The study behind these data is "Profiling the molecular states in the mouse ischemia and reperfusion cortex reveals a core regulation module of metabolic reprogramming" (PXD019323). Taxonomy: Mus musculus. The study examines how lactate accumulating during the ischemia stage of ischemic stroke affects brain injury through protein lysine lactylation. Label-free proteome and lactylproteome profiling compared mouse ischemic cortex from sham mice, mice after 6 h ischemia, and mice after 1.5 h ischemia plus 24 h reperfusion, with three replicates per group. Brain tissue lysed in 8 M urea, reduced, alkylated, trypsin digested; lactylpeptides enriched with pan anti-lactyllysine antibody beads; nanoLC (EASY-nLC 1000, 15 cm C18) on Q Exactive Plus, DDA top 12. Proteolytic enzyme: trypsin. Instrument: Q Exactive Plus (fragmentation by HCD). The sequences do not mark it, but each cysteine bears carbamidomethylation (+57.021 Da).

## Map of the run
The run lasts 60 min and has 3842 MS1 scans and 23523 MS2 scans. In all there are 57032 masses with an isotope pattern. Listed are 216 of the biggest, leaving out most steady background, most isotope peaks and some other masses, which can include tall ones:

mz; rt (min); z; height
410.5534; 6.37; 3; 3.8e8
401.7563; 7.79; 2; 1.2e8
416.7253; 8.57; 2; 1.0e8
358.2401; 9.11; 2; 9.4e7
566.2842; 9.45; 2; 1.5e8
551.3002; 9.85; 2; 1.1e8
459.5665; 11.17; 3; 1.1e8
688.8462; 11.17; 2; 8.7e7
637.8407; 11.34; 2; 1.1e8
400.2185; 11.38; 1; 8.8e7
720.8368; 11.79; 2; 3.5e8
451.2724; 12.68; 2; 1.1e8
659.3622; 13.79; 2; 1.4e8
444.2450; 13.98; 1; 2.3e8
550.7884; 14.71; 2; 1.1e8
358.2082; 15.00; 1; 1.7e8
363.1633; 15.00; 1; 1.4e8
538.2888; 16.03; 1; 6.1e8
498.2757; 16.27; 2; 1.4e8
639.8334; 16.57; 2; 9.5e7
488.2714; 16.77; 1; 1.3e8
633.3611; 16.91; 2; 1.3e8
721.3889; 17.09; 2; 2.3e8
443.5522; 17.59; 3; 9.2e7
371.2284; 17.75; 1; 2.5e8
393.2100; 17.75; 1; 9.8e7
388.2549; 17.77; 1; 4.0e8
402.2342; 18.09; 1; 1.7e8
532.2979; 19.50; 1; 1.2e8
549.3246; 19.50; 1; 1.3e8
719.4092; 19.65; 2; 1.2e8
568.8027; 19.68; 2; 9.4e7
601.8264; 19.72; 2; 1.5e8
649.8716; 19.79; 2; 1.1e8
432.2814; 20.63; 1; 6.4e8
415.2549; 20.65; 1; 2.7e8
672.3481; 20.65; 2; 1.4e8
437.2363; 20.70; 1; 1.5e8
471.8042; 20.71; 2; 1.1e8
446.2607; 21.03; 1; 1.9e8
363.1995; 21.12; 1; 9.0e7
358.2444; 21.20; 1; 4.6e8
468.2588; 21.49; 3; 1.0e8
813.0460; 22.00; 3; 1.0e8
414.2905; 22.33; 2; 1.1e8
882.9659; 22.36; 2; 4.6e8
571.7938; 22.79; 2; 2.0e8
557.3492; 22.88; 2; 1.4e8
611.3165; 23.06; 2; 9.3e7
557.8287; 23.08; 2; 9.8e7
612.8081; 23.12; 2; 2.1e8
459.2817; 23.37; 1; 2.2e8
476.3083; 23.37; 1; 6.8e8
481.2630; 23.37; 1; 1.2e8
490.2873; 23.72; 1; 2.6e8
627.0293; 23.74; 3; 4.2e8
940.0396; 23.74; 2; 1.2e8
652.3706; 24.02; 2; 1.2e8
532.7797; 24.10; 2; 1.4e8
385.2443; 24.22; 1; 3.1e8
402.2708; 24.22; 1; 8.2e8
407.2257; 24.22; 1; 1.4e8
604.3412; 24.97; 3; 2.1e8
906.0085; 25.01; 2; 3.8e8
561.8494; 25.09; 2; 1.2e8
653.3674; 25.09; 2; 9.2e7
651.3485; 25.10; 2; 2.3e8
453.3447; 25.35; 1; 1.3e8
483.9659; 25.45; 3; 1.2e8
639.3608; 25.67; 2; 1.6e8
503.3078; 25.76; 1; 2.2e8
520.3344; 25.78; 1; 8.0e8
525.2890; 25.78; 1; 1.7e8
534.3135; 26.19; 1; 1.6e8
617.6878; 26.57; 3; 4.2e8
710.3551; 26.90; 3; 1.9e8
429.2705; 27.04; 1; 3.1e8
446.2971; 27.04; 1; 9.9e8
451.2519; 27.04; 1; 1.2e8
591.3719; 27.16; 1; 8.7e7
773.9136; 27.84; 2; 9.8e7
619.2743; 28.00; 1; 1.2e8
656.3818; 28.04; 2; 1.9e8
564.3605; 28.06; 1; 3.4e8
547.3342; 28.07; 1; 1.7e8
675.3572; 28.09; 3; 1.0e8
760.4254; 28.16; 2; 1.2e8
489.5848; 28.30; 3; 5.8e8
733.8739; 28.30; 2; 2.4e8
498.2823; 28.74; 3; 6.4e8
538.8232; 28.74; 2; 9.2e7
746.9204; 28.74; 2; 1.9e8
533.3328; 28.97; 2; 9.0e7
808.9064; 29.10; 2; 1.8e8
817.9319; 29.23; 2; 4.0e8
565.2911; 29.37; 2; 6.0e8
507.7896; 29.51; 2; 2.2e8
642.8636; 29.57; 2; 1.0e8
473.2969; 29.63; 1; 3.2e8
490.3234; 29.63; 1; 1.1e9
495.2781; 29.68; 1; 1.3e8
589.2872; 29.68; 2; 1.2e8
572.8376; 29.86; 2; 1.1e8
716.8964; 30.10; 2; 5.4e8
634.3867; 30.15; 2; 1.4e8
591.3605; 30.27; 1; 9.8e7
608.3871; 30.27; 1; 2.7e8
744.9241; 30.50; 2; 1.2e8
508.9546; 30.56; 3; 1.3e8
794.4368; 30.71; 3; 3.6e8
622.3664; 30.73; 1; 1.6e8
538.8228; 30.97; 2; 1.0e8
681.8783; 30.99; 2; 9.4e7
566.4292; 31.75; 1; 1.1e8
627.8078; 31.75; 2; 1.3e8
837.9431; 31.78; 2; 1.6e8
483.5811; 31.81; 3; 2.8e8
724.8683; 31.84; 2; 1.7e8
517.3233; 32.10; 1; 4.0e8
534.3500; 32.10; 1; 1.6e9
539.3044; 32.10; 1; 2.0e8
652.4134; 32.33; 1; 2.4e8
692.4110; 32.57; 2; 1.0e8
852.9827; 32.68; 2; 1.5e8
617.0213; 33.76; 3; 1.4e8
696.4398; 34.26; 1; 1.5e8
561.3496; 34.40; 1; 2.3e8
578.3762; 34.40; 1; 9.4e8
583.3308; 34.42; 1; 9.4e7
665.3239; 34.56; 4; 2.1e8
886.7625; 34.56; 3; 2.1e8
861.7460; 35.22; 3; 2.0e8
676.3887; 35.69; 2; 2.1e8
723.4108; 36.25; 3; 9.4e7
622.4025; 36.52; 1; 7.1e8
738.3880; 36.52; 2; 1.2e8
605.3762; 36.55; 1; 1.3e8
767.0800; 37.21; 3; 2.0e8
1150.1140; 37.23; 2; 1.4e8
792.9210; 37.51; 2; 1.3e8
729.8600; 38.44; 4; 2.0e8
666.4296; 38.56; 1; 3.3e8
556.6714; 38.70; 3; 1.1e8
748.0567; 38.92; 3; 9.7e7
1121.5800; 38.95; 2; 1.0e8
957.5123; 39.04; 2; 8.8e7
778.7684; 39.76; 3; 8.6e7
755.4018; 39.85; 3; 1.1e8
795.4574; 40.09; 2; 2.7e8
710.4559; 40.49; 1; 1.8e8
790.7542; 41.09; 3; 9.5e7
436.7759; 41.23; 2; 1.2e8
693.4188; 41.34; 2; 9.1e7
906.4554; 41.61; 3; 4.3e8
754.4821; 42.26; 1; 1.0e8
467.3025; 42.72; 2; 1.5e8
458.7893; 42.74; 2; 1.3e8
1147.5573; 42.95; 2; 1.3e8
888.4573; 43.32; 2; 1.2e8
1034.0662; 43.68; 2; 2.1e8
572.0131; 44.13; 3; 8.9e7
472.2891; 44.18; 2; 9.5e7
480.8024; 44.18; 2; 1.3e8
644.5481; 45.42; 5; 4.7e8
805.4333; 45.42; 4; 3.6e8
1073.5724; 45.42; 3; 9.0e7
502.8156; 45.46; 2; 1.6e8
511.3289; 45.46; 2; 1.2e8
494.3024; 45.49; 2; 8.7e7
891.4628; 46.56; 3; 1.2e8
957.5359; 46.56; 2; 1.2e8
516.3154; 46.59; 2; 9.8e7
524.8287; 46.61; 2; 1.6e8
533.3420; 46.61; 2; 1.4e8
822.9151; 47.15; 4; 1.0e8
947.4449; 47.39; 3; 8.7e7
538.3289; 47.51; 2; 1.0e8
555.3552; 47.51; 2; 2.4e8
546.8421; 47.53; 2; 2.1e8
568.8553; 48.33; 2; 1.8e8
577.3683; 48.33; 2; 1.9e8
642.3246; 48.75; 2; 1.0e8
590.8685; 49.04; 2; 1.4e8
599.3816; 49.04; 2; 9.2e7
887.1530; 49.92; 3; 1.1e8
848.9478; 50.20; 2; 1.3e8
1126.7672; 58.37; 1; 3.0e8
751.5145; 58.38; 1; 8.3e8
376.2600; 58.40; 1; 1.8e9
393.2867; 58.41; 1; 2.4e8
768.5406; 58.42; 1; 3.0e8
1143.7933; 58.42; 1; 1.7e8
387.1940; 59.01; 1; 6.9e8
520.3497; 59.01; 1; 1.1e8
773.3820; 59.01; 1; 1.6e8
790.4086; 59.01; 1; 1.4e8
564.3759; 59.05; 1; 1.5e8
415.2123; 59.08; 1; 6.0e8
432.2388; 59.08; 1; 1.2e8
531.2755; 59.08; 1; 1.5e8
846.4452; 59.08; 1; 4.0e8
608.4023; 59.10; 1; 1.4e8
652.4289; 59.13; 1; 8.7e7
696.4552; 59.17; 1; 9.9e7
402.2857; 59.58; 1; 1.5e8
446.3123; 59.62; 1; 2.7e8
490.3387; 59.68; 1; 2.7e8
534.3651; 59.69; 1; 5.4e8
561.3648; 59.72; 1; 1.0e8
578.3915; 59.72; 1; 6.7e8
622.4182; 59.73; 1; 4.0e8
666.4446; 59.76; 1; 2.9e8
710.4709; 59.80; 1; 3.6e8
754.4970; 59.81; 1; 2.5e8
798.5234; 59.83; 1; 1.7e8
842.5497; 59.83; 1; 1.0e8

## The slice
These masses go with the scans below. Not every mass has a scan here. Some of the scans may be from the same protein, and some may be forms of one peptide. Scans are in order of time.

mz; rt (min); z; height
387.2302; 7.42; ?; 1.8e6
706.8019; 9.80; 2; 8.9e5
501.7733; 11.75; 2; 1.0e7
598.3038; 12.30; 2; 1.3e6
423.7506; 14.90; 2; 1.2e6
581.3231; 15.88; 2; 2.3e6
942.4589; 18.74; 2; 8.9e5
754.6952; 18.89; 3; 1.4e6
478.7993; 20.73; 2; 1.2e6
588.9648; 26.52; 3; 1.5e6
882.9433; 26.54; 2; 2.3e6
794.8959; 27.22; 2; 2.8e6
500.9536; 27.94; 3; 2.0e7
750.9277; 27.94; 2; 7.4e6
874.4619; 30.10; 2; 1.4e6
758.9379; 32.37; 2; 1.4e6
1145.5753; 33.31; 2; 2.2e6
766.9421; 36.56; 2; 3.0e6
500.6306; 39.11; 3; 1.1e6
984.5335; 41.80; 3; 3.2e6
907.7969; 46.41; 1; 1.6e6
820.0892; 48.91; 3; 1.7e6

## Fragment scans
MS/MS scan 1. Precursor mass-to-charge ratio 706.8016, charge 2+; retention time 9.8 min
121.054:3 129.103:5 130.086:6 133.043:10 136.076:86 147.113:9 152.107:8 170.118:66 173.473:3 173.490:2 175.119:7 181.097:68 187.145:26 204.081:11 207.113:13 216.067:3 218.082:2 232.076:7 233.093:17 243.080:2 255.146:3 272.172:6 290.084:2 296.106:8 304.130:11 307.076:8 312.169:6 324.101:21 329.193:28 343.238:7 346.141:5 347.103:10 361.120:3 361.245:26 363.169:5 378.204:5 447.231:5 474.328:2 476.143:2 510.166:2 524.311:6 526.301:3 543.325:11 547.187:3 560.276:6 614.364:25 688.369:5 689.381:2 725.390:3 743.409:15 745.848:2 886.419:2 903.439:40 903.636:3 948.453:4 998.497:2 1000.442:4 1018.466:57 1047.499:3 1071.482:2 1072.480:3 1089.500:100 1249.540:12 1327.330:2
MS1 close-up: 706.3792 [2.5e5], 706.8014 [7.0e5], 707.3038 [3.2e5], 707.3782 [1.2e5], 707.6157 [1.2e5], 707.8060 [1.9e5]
Labelled peaks:
y1: 175.119
y2: 272.172
y3: 329.193
y4: 543.325
y5: 614.364
y6: 743.409
y7: 903.439
y8: 1018.466
y9: 1089.500
y10: 1249.540
b2: 324.101
b4: 510.166
y2-NH3: 255.146
y3-NH3: 312.169
y4-NH3: 526.301
y6-H2O: 725.390
y7-NH3: 886.419
y9-H2O: 1071.482
y9-NH3: 1072.480
a2: 296.106
internal CA-CO: 204.081
internal CA: 232.076
internal CAD: 347.103
internal CEA: 361.120
internal ADCE: 476.143
Imm-C(cam): 133.043
Imm-Y: 136.076
Best match: YCADCEAK[hydroxyisobutyryl]GPR
How sure: highly likely
Next best: none

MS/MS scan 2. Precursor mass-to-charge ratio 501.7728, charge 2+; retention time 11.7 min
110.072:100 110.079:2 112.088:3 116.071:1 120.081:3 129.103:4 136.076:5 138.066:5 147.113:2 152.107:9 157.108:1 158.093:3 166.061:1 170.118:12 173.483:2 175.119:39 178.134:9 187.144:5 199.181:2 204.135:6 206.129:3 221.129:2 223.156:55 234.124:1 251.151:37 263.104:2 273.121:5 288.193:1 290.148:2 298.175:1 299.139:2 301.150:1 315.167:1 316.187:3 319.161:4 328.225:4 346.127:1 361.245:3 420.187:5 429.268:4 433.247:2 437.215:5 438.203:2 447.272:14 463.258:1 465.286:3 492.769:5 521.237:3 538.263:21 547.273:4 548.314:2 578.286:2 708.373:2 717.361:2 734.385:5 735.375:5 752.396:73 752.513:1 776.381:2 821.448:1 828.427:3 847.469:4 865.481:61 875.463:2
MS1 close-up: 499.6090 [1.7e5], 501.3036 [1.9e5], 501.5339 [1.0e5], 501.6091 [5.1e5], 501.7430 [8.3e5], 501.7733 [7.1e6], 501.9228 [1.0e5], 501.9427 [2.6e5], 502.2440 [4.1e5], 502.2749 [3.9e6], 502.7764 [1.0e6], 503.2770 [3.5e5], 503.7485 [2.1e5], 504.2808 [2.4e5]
Labelled peaks:
y1: 175.119
y2: 290.148
y3: 437.215
y4: 538.263
y5: 752.396
y6: 865.481
y6++: 433.247
b2: 251.151
b3: 465.286
b6: 828.427
y1-H2O: 157.108
y1-NH3: 158.093
y2-NH3: 273.121
y3-NH3: 420.187
y4-NH3: 521.237
y5-H2O: 734.385
y5-NH3: 735.375
y6-H2O: 847.469
b3-H2O: 447.272
a2: 223.156
prec-H2O++: 492.769
internal FD: 263.104
internal K[hydroxyisobutyryl]T-CO: 288.193
internal K[hydroxyisobutyryl]T-H2O: 298.175
internal K[hydroxyisobutyryl]T: 316.187
internal LK[hydroxyisobutyryl]: 328.225
internal K[hydroxyisobutyryl]TF: 463.258
internal K[hydroxyisobutyryl]TFD: 578.286
Imm-H: 110.072
Imm-R-NH3: 112.088
Imm-F: 120.081
Best match: HLK[hydroxyisobutyryl]TFDR
How sure: highly likely
Next best: none

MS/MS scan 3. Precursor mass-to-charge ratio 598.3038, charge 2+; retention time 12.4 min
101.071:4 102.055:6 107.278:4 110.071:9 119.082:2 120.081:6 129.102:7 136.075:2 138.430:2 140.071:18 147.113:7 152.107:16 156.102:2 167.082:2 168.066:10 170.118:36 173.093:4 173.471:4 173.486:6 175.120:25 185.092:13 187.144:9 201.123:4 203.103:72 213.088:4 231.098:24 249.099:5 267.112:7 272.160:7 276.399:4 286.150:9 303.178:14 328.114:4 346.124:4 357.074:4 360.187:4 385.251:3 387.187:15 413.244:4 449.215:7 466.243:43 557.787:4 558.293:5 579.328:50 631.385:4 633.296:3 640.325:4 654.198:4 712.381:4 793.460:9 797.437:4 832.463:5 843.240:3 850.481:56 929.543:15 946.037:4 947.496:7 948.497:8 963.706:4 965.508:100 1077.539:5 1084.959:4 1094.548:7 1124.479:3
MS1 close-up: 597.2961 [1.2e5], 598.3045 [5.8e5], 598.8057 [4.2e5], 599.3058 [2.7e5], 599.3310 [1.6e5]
Labelled peaks:
y1: 175.120
y2: 303.178
y3: 466.243
y4: 579.328
y5: 793.460
y6: 850.481
y7: 965.508
y8: 1094.548
b2: 231.098
b3: 346.124
y2-NH3: 286.150
y3-NH3: 449.215
y7-H2O: 947.496
b2-H2O: 213.088
b3-H2O: 328.114
a2: 203.103
internal GK[hydroxyisobutyryl]: 272.160
internal DGK[hydroxyisobutyryl]: 387.187
Imm-Q: 101.071
Imm-E: 102.055
Imm-Y: 136.075
y7-H2O isotope: 948.497
Best match: TEDGK[hydroxyisobutyryl]IYQR
How sure: highly likely
Next best: none

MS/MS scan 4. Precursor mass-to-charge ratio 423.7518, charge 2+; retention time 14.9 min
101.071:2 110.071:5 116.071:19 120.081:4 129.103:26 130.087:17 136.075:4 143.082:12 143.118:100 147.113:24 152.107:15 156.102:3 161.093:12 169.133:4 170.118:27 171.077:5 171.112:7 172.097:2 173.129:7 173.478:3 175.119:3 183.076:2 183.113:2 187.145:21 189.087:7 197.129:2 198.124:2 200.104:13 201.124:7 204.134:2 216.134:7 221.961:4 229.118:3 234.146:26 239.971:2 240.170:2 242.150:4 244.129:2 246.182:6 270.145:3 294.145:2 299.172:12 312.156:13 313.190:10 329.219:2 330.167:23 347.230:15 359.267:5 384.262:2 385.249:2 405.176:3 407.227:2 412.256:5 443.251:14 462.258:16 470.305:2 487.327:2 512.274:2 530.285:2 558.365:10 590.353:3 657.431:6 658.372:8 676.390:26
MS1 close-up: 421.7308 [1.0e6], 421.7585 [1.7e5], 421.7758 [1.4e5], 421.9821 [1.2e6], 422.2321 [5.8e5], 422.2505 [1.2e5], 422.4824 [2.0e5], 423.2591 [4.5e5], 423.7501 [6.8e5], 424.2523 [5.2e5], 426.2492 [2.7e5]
Labelled peaks:
y1: 147.113
y2: 234.146
y3: 347.230
y4: 462.258
y5: 676.390
b2: 171.112
b3: 385.249
y1-H2O: 129.103
y1-NH3: 130.087
y2-H2O: 216.134
y3-H2O: 329.219
y5-H2O: 658.372
a2: 143.118
internal LS-CO: 173.129
internal LS-H2O: 183.113
internal LS: 201.124
internal DL: 229.118
internal K[hydroxyisobutyryl]D: 330.167
internal IK[hydroxyisobutyryl]D: 443.251
internal K[hydroxyisobutyryl]DLS: 530.285
Best match: GIK[hydroxyisobutyryl]DLSK
How sure: highly likely
Next best: none

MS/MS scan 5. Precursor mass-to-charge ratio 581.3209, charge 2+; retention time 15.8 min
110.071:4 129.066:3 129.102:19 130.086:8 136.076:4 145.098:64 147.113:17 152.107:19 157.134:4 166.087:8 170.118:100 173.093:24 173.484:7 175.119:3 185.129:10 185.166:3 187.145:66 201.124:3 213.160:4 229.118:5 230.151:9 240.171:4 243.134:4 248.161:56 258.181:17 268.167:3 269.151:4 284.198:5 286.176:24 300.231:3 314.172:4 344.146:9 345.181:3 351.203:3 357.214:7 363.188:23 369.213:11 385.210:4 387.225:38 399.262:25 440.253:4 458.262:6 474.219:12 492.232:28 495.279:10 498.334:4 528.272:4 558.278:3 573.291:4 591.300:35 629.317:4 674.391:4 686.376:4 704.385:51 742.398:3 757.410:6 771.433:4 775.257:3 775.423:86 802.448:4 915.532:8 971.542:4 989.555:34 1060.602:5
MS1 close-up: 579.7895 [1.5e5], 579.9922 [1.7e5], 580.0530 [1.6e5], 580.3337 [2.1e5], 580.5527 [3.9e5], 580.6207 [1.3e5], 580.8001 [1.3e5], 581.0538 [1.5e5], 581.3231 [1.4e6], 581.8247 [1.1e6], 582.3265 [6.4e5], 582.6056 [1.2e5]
Labelled peaks:
y1: 147.113
y2: 248.161
y3: 363.188
y4: 492.232
y5: 591.300
y6: 704.385
y7: 775.423
y8: 989.555
y8++: 495.279
b2: 173.093
b3: 387.225
b4: 458.262
b5++: 286.176
y1-H2O: 129.102
y1-NH3: 130.086
y2-H2O: 230.151
y3-H2O: 345.181
y4-H2O: 474.219
y5-H2O: 573.291
y6-H2O: 686.376
y7-H2O: 757.410
y8-H2O: 971.542
b3-H2O: 369.213
b4-H2O: 440.253
a2: 145.098
internal AL-CO: 157.134
internal AL: 185.129
internal LV-CO: 185.166
internal VE-CO: 201.124
internal LV: 213.160
internal VE: 229.118
internal ALV: 284.198
internal VED: 344.146
internal AK[hydroxyisobutyryl]A: 357.214
internal K[hydroxyisobutyryl]AL: 399.262
Best match: TAK[hydroxyisobutyryl]ALVEDTK
How sure: highly likely
Next best: none

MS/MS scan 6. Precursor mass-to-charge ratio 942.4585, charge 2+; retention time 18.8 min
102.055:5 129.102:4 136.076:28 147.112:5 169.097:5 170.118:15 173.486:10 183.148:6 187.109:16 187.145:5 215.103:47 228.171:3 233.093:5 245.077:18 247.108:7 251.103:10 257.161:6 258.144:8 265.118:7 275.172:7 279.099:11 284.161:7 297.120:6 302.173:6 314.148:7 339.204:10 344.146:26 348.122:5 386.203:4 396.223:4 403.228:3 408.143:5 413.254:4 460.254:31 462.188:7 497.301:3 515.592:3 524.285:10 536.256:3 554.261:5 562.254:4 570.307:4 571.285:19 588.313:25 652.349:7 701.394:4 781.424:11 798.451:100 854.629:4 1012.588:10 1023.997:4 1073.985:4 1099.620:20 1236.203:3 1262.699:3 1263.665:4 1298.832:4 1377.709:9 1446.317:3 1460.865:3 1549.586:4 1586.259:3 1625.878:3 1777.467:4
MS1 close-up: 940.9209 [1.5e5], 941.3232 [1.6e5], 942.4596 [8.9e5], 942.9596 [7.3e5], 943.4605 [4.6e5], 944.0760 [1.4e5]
Labelled peaks:
y1: 147.112
y2: 275.172
y3: 403.228
y4: 460.254
y5: 588.313
y6: 701.394
y7: 798.451
y8: 1012.588
y9: 1099.620
y10: 1262.699
y11: 1377.709
b2: 215.103
b3: 344.146
y1-H2O: 129.102
y2-H2O: 257.161
y2-NH3: 258.144
y3-NH3: 386.203
y5-NH3: 571.285
y7-NH3: 781.424
a2: 187.109
internal YS-H2O: 233.093
internal DE: 245.077
internal YS: 251.103
internal YD: 279.099
internal SK[hydroxyisobutyryl]-H2O: 284.161
internal SK[hydroxyisobutyryl]: 302.173
internal QGQ: 314.148
internal PIQ: 339.204
internal PIQG: 396.223
internal DEY: 408.143
internal PIQGQ: 524.285
internal PIQGQQ: 652.349
Imm-E: 102.055
Imm-Y: 136.076
Best match: VDEYDYSK[hydroxyisobutyryl]PIQGQQK
How sure: highly likely
Next best: none

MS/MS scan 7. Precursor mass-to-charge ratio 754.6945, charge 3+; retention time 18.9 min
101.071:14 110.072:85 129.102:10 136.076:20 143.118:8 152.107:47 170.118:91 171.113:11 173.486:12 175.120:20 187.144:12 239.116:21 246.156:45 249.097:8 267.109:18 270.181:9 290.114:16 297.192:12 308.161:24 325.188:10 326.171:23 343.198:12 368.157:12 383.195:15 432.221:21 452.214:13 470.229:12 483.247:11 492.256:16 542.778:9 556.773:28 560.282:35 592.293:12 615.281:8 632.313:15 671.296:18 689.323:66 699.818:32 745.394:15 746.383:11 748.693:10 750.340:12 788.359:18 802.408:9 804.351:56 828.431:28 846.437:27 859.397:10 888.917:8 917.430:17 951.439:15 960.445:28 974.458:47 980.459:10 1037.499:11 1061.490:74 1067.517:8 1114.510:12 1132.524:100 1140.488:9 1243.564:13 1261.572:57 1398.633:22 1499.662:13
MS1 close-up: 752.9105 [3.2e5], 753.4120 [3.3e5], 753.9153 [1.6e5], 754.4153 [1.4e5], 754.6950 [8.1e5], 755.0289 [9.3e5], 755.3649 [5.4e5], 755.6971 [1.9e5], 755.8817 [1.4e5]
Labelled peaks:
y1: 175.120
y2: 246.156
y4: 432.221
y5: 560.282
y6: 689.323
y7: 804.351
y8: 917.430
y9: 974.458
y10: 1061.490
y11: 1132.524
y12: 1261.572
y13: 1398.633
y13++: 699.818
y14: 1499.662
y14++: 750.340
y18++: 960.445
y19++: 1067.517
b2: 343.198
y11-H2O: 1114.510
y12-H2O: 1243.564
y18-H2O++: 951.439
b2-H2O: 325.188
b2-NH3: 326.171
b3-NH3: 383.195
b4-NH3: 470.229
b5-H2O: 632.313
b6-H2O: 745.394
b6-NH3: 746.383
b7-H2O: 846.437
b8-H2O++: 492.256
b9-H2O++: 556.773
b10-H2O++: 592.293
a1: 101.071
prec-H2O+++: 748.693
internal GL-CO: 143.118
internal GL: 171.113
internal TH: 239.116
internal HE-H2O: 249.097
internal HE: 267.109
internal THE: 368.157
Imm-H: 110.072
Imm-Y: 136.076
Best match: QK[hydroxyisobutyryl]GSYLTHEASGLDEQGEAR
How sure: highly likely
Next best: none

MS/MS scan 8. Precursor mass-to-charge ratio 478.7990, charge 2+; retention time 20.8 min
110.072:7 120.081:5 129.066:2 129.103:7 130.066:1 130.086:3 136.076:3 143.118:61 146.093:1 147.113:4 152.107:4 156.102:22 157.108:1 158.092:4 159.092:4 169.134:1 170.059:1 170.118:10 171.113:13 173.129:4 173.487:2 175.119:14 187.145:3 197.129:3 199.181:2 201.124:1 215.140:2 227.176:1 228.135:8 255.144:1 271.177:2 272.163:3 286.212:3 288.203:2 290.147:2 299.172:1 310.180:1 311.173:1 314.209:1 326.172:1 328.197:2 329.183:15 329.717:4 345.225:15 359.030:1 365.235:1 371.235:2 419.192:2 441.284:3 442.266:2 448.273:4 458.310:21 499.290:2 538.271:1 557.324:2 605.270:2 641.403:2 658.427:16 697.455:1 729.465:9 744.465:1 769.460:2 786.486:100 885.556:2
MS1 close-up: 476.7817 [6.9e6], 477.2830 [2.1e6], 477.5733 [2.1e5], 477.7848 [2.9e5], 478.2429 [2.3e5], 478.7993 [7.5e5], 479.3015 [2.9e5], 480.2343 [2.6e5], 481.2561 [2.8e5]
Labelled peaks:
y1: 175.119
y2: 288.203
y3: 345.225
y4: 458.310
y5: 658.427
y5++: 329.717
y6: 729.465
y6++: 365.235
y7: 786.486
y8: 885.556
b2: 171.113
b3: 228.135
b4: 299.172
b5: 499.290
y1-H2O: 157.108
y1-NH3: 158.092
y2-NH3: 271.177
y3-NH3: 328.197
y4-NH3: 441.284
y5-NH3: 641.403
y7-NH3: 769.460
a2: 143.118
internal GA: 129.066
internal AK[Lactyl]: 272.163
internal K[Lactyl]L-CO: 286.212
internal K[Lactyl]L: 314.209
internal GAK[Lactyl]: 329.183
internal GAK[Lactyl]L: 442.266
Best match: AVGAK[Lactyl]LGLR
How sure: highly likely
Next best: none

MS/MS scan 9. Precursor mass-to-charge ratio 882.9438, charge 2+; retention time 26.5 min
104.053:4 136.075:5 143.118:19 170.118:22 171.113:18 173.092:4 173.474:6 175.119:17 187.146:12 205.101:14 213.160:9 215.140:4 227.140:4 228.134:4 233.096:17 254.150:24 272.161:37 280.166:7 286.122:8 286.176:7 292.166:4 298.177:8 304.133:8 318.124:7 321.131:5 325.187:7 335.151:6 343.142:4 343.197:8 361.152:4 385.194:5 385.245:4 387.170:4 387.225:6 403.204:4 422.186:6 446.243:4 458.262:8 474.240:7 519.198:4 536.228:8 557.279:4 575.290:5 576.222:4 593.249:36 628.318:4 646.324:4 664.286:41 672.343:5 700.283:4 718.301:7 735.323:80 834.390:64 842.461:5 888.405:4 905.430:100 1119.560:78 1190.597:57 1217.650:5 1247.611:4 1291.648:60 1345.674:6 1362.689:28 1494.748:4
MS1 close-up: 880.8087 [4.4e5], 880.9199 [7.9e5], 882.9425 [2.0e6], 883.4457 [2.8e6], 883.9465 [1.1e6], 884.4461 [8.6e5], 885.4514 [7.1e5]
Labelled peaks:
y1: 175.119
y2: 335.151
y3: 422.186
y4: 536.228
y5: 593.249
y6: 664.286
y7: 735.323
y8: 834.390
y9: 905.430
y10: 1119.560
y11: 1190.597
y12: 1291.648
y13: 1362.689
b2: 171.113
b3: 272.161
b4: 403.204
b5: 474.240
b6: 575.290
b7: 646.324
y2-NH3: 318.124
y4-NH3: 519.198
y5-NH3: 576.222
y7-NH3: 718.301
y9-NH3: 888.405
b3-H2O: 254.150
b4-H2O: 385.194
b6-H2O: 557.279
b7-H2O: 628.318
a2: 143.118
a5: 446.243
internal AT: 173.092
internal IT-CO: 187.146
internal TM-CO: 205.101
internal IT: 215.140
internal TM: 233.096
internal TMA-H2O: 286.122
internal AK[hydroxyisobutyryl]: 286.176
internal TMA: 304.133
internal K[hydroxyisobutyryl]AV: 385.245
internal TAK[hydroxyisobutyryl]: 387.225
internal ATAK[hydroxyisobutyryl]: 458.262
Imm-M: 104.053
Best match: GITMATAK[hydroxyisobutyryl]AVAAGNSCR
How sure: highly likely
Next best: none

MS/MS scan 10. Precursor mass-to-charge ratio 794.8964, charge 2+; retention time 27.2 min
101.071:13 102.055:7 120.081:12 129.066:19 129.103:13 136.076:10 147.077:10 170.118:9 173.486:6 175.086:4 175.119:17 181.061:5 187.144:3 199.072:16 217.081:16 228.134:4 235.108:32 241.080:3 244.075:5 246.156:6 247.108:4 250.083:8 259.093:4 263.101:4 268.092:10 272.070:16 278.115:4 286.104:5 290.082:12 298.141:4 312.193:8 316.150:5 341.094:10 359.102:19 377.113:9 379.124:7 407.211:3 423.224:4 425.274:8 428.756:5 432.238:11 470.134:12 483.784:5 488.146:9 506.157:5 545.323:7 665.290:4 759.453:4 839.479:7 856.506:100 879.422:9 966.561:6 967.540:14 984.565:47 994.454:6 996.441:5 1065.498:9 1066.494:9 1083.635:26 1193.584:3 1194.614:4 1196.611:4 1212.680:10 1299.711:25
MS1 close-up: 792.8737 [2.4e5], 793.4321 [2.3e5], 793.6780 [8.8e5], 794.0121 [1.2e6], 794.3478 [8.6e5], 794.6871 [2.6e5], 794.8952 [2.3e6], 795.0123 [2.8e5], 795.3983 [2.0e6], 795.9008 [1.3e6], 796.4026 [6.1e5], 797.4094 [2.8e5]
Labelled peaks:
y1: 175.119
y2: 246.156
y3: 432.238
y4: 545.323
y5: 759.453
y6: 856.506
y6++: 428.756
y7: 984.565
y8: 1083.635
y9: 1212.680
y10: 1299.711
b2: 290.082
b3: 377.113
b4: 506.157
y6-NH3: 839.479
y7-NH3: 967.540
b2-H2O: 272.070
b3-H2O: 359.102
b4-H2O: 488.146
a1: 102.055
internal SE-H2O: 199.072
internal SE: 217.081
internal VQ: 228.134
internal SEV-H2O: 298.141
internal PK[hydroxyisobutyryl]: 312.193
internal SEV: 316.150
internal PK[hydroxyisobutyryl]L: 425.274
Imm-Q: 101.071
Best match: ECSEVQPK[hydroxyisobutyryl]LWAR
How sure: highly likely
Next best: none

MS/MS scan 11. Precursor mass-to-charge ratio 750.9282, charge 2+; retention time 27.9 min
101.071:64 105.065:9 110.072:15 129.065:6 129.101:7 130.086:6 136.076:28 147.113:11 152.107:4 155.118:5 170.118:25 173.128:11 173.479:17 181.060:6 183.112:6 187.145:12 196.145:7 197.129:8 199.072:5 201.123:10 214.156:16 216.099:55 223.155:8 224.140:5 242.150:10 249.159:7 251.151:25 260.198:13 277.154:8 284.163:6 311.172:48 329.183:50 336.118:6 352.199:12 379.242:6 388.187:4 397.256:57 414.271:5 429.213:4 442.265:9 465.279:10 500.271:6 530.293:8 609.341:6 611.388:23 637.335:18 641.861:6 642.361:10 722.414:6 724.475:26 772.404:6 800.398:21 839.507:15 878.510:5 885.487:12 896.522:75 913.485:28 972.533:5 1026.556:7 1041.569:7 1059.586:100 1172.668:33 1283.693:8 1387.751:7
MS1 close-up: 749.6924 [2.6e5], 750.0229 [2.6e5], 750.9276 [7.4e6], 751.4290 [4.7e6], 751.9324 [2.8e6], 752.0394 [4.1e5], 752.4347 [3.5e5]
Labelled peaks:
y1: 147.113
y2: 260.198
y3: 397.256
y4: 611.388
y5: 724.475
y6: 839.507
y7: 896.522
y8: 1059.586
y8++: 530.293
y9: 1172.668
y11: 1387.751
b2: 201.123
b3: 329.183
b4: 442.265
y1-H2O: 129.101
y1-NH3: 130.086
y7-H2O: 878.510
y8-H2O: 1041.569
y10-NH3: 1283.693
y10-H2O++: 641.861
y10-NH3++: 642.361
b2-H2O: 183.112
b3-H2O: 311.172
a2: 173.128
a4: 414.271
internal QL-CO: 214.156
internal SQ: 216.099
internal HL-CO: 223.155
internal QL: 242.150
internal LY-CO: 249.159
internal HL: 251.151
internal LY: 277.154
internal YGD: 336.118
internal K[hydroxyisobutyryl]H: 352.199
internal LK[hydroxyisobutyryl]H: 465.279
internal GDLK[hydroxyisobutyryl]: 500.271
Imm-Q: 101.071
Imm-H: 110.072
Imm-Y: 136.076
Best match: ISQLYGDLK[hydroxyisobutyryl]HLK
How sure: highly likely
Next best: none

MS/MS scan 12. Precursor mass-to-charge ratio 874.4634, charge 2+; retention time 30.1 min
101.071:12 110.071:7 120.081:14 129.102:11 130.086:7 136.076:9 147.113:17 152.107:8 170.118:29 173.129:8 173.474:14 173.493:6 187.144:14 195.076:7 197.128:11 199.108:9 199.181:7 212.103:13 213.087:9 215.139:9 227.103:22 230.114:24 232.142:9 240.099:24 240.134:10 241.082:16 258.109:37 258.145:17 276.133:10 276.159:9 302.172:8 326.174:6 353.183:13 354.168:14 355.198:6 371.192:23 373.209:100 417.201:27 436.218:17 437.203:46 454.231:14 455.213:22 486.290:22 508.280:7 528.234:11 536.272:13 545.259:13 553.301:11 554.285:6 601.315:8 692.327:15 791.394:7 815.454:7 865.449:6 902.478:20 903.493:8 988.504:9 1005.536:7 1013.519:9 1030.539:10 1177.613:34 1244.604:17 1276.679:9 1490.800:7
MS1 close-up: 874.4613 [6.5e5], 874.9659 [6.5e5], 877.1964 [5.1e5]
Labelled peaks:
y1: 147.113
y2: 276.159
y3: 373.209
y4: 486.290
y5: 601.315
y6: 815.454
y7: 902.478
y8: 1030.539
y9: 1177.613
y10: 1276.679
y12: 1490.800
b2: 258.109
b3: 371.192
y1-H2O: 129.102
y1-NH3: 130.086
y2-H2O: 258.145
y3-H2O: 355.198
y8-NH3: 1013.519
b2-H2O: 240.099
b2-NH3: 241.082
b3-H2O: 353.183
b3-NH3: 354.168
b4-H2O: 454.231
b4-NH3: 455.213
b5-H2O: 553.301
b5-NH3: 554.285
b10-H2O: 1244.604
a1: 101.071
a2: 230.114
prec-H2O++: 865.449
internal LT-CO: 187.144
internal LT-H2O: 197.128
internal PE-CO: 199.108
internal LT: 215.139
internal PE: 227.103
internal FQ: 276.133
internal SK[hydroxyisobutyryl]: 302.172
internal DIP: 326.174
internal SK[hydroxyisobutyryl]D: 417.201
internal QSK[hydroxyisobutyryl]D: 545.259
Imm-F: 120.081
Best match: QELTVFQSK[hydroxyisobutyryl]DIPEK
How sure: highly likely
Next best: none

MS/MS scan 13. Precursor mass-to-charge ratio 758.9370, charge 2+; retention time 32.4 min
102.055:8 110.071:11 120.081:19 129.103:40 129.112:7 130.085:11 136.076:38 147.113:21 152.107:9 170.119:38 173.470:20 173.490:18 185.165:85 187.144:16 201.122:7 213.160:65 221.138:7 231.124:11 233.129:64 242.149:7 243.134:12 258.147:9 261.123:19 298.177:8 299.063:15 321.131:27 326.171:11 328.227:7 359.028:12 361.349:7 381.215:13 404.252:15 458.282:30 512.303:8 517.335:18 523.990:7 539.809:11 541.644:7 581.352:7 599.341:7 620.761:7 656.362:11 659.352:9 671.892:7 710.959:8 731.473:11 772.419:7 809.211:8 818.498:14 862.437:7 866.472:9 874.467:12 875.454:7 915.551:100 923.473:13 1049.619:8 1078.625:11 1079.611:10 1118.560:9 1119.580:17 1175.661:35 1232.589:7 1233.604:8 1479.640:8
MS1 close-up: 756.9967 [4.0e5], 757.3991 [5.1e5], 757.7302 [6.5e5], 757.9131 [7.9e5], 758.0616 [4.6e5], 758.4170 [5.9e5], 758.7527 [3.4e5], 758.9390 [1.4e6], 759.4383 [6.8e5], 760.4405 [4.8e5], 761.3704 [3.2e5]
Labelled peaks:
y1: 147.113
y4: 404.252
y5: 517.335
y6: 731.473
y7: 818.498
y8: 915.551
y8++: 458.282
y9: 1078.625
y9++: 539.809
y10: 1175.661
b2: 213.160
y1-H2O: 129.103
y1-NH3: 130.085
a2: 185.165
internal LS: 201.122
internal PY-CO: 233.129
internal LE: 243.134
internal LSG: 258.147
internal PY: 261.123
internal PSK[hydroxyisobutyryl]LS: 599.341
internal PSK[hydroxyisobutyryl]LSG: 656.362
internal PYPSK[hydroxyisobutyryl]L: 772.419
Imm-E: 102.055
Imm-Y: 136.076
Best match: VLEPYPSK[hydroxyisobutyryl]LSGLK
How sure: highly likely
Next best: none

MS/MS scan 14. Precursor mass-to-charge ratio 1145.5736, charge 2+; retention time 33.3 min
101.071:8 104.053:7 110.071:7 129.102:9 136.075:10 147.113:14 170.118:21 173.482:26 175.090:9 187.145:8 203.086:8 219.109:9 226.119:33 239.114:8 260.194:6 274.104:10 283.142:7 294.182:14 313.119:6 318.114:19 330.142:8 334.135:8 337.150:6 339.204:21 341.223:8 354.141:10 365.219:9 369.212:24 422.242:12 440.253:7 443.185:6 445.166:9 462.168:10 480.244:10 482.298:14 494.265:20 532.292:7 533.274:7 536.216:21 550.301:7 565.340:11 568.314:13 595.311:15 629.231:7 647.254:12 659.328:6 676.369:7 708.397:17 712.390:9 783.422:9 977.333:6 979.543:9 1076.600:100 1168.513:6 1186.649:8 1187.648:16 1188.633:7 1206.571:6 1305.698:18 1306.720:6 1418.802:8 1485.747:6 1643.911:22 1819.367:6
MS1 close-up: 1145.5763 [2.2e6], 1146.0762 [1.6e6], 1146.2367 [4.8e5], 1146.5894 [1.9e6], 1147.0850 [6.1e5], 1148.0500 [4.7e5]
Labelled peaks:
y1: 147.113
y2: 294.182
y3: 365.219
y4: 494.265
y5: 595.311
y6: 708.397
y8: 979.543
y9: 1076.600
y11: 1305.698
y12: 1418.802
y14: 1643.911
b2: 203.086
b3: 318.114
b5: 462.168
b7: 647.254
y1-H2O: 129.102
y10-H2O: 1186.649
y10-NH3: 1187.648
b7-H2O: 629.231
a2: 175.090
internal QP: 226.119
internal ADS: 274.104
internal GQP: 283.142
internal SGGQ: 330.142
internal PQL: 339.204
internal PGK[hydroxyisobutyryl]: 369.212
internal PQLT: 440.253
internal PGK[hydroxyisobutyryl]L: 482.298
internal PQLTQ: 568.314
internal PGK[hydroxyisobutyryl]LTE: 712.390
Imm-Q: 101.071
Imm-M: 104.053
Best match: MADSGGQPQLTQPGK[hydroxyisobutyryl]LTEAFK
How sure: highly likely
Next best: none

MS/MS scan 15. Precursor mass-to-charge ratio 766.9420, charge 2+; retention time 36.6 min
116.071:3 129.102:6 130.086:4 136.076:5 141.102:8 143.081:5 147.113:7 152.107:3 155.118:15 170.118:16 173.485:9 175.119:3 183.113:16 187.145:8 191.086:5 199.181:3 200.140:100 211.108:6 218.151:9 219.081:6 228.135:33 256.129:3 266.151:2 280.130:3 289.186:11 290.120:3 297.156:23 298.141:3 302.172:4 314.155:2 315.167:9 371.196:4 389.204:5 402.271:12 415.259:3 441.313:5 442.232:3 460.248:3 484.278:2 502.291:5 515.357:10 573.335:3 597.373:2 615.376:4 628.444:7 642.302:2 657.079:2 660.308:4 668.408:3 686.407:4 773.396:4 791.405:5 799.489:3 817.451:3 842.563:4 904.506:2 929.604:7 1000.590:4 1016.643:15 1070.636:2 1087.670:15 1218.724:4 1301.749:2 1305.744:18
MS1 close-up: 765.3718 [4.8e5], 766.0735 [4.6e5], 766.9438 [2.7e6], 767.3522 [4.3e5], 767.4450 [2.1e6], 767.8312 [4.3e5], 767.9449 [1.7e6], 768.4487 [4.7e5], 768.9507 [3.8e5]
Labelled peaks:
y1: 147.113
y2: 218.151
y3: 289.186
y4: 402.271
y5: 515.357
y6: 628.444
y7: 842.563
y8: 929.604
y9: 1016.643
y10: 1087.670
y11: 1218.724
y12: 1305.744
b2: 228.135
b3: 315.167
y1-H2O: 129.102
y1-NH3: 130.086
y10-NH3: 1070.636
b2-NH3: 211.108
b3-H2O: 297.156
b3-NH3: 298.141
a2: 200.140
internal AA: 143.081
internal SM-CO: 191.086
internal SM: 219.081
internal SMA: 290.120
internal SK[hydroxyisobutyryl]: 302.172
internal SSK[hydroxyisobutyryl]-H2O: 371.196
internal SSK[hydroxyisobutyryl]: 389.204
internal SK[hydroxyisobutyryl]L: 415.259
internal SSK[hydroxyisobutyryl]L: 502.291
Best match: NISMASSK[hydroxyisobutyryl]LLLAAK
How sure: highly likely
Next best: none

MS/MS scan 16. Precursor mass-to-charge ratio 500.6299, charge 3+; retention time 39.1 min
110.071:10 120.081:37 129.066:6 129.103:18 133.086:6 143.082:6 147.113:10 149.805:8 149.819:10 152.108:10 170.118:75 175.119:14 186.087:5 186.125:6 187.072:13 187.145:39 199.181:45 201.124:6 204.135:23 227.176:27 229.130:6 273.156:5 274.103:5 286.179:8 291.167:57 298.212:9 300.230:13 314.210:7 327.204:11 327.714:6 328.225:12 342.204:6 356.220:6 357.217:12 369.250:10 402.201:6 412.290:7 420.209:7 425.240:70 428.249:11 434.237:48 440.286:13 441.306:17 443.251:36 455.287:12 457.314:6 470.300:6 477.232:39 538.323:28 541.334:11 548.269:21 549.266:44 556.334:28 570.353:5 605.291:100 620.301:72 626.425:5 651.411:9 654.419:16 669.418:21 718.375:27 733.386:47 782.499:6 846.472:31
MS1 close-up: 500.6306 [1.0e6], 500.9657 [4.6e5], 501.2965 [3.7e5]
Labelled peaks:
y1: 175.119
y4: 434.237
y5: 549.266
y6: 620.301
y7: 733.386
y8: 846.472
y12+++: 425.240
b2: 227.176
b3: 298.212
b4: 369.250
b5: 440.286
b6: 654.419
b6++: 327.714
y2-NH3: 229.130
a2: 199.181
a5: 412.290
a6: 626.425
internal ADS: 274.103
internal LAAA: 327.204
internal AAK[hydroxyisobutyryl]: 357.217
internal AAAK[hydroxyisobutyryl]: 428.249
internal K[hydroxyisobutyryl]LL: 441.306
internal AAK[hydroxyisobutyryl]L: 470.300
Best match: LLAAAK[hydroxyisobutyryl]LLADSTAR
How sure: highly likely
Next best: none

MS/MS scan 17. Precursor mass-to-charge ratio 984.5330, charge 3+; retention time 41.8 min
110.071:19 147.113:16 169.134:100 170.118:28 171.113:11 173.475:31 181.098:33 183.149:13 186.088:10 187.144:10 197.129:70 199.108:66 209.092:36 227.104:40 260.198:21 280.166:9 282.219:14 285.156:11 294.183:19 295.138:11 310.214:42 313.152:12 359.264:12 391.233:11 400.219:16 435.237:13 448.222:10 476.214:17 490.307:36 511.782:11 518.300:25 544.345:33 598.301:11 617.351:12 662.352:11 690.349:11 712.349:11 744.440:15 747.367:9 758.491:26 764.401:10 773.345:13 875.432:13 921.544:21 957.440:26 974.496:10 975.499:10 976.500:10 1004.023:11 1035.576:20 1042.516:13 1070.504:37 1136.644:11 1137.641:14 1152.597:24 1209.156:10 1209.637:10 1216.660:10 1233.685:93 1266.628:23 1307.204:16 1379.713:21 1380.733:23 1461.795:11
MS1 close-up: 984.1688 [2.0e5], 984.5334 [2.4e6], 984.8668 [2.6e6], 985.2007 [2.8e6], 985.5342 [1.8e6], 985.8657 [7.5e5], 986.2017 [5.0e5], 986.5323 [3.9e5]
Labelled peaks:
y1: 147.113
y2: 260.198
y3: 359.264
y5: 544.345
y6: 758.491
y7: 921.544
y8: 1035.576
y8++: 518.300
y9: 1136.644
y10: 1233.685
y10++: 617.351
b2: 227.104
y10-NH3: 1216.660
b2-H2O: 209.092
a2: 199.108
internal GQV: 285.156
internal PTN-H2O: 295.138
internal IPV: 310.214
internal PTN: 313.152
internal K[hydroxyisobutyryl]GQ: 400.219
internal PTVH: 435.237
internal PTNY: 476.214
internal PTVHY: 598.301
internal PTNYK[hydroxyisobutyryl]: 690.349
internal PTNYK[hydroxyisobutyryl]G: 747.367
Imm-H: 110.071
y9 isotope: 1137.641
Best match: EPIPVLPTVHYNMGGIPTNYK[hydroxyisobutyryl]GQVLK
How sure: about even
Next best: none

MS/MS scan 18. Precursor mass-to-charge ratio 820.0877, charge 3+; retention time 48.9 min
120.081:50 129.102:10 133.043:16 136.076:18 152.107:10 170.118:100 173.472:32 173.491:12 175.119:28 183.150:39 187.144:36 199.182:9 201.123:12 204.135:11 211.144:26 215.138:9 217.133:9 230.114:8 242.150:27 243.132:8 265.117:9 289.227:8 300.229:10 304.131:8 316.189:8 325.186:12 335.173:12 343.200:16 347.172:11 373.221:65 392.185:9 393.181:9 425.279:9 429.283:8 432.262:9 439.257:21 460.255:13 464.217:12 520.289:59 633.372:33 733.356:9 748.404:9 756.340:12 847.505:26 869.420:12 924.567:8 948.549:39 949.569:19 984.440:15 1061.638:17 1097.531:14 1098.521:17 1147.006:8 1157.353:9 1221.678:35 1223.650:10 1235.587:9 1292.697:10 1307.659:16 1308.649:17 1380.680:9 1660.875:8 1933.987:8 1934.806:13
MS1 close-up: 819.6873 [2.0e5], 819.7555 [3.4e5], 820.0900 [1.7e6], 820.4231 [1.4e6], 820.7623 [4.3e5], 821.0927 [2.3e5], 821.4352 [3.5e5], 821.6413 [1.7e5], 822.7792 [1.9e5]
Labelled peaks:
y1: 175.119
y3: 373.221
y4: 520.289
y5: 633.372
y6: 847.505
y7: 948.549
y8: 1061.638
y9: 1221.678
y10: 1292.697
b4: 347.172
b5: 460.255
a5: 432.262
Imm-F: 120.081
Imm-C(cam): 133.043
Best match: AAFGLSEAGFNTACLTK[hydroxyisobutyryl]LFPTR
How sure: highly likely
Next best: none

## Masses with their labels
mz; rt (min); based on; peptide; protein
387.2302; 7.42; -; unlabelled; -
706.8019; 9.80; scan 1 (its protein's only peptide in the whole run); YCADCEAK[hydroxyisobutyryl]GPR; Smap1 (rests on one peptide)
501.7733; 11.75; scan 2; HLK[hydroxyisobutyryl]TFDR; Sdha
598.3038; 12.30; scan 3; TEDGK[hydroxyisobutyryl]IYQR; Sdha
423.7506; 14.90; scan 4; GIK[hydroxyisobutyryl]DLSK; Lars1 (or a close relative)
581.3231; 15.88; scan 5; TAK[hydroxyisobutyryl]ALVEDTK; Tln2
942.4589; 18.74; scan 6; VDEYDYSK[hydroxyisobutyryl]PIQGQQK; Sdha
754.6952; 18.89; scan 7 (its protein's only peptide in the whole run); QK[hydroxyisobutyryl]GSYLTHEASGLDEQGEAR; Cadm4 (rests on one peptide)
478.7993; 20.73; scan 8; AVGAK[Lactyl]LGLR; Ndufa2
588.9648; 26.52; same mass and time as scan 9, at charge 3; GITMATAK[hydroxyisobutyryl]AVAAGNSCR; Tln2 (or a close relative)
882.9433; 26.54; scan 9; GITMATAK[hydroxyisobutyryl]AVAAGNSCR; Tln2 (or a close relative)
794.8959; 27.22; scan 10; ECSEVQPK[hydroxyisobutyryl]LWAR; Ndufa2
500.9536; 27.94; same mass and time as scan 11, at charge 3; ISQLYGDLK[hydroxyisobutyryl]HLK; Sdha
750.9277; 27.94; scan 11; ISQLYGDLK[hydroxyisobutyryl]HLK; Sdha
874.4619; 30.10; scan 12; QELTVFQSK[hydroxyisobutyryl]DIPEK; Tln2
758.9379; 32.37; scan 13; VLEPYPSK[hydroxyisobutyryl]LSGLK; Lars1
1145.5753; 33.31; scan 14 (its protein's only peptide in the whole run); MADSGGQPQLTQPGK[hydroxyisobutyryl]LTEAFK; Ndrg2 (rests on one peptide)
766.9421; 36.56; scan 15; NISMASSK[hydroxyisobutyryl]LLLAAK; Tln2
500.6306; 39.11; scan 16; LLAAAK[hydroxyisobutyryl]LLADSTAR; Tln2
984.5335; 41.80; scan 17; EPIPVLPTVHYNMGGIPTNYK[hydroxyisobutyryl]GQVLK (only a guess); Sdha, if the peptide is right
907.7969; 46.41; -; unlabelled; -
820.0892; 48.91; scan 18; AAFGLSEAGFNTACLTK[hydroxyisobutyryl]LFPTR; Sdha

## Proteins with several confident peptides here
- Scans 2, 3, 6, 11 and 18: 5 peptides of Succinate dehydrogenase [ubiquinone] flavoprotein subunit, mitochondrial (Sdha, Q8K2B3). These scans cover residues 76-97, 163-171, 539-554 and 601-615 of its 664 residues. Scan 17 may belong here too.
- Scans 4 and 13: 2 peptides of Leucine--tRNA ligase, cytoplasmic (Lars1, Q8BMJ2). These scans cover residues 273-285 and 1108-1114 of its 1178 residues. 1 of the peptides could also come from a close relative.
- Scans 5, 9, 12, 15 and 16: 5 peptides of Talin-2 (Tln2, Q71LX4). These scans cover residues 860-873, 1310-1323, 1934-1943, 2067-2080 and 2093-2109 of its 2375 residues. 1 of the peptides could also come from a close relative.
- Scans 8 and 10: 2 peptides of NADH dehydrogenase [ubiquinone] 1 alpha subcomplex subunit 2 (Ndufa2, Q9CQ75). These scans cover residues 9-17 and 57-68 of its 99 residues.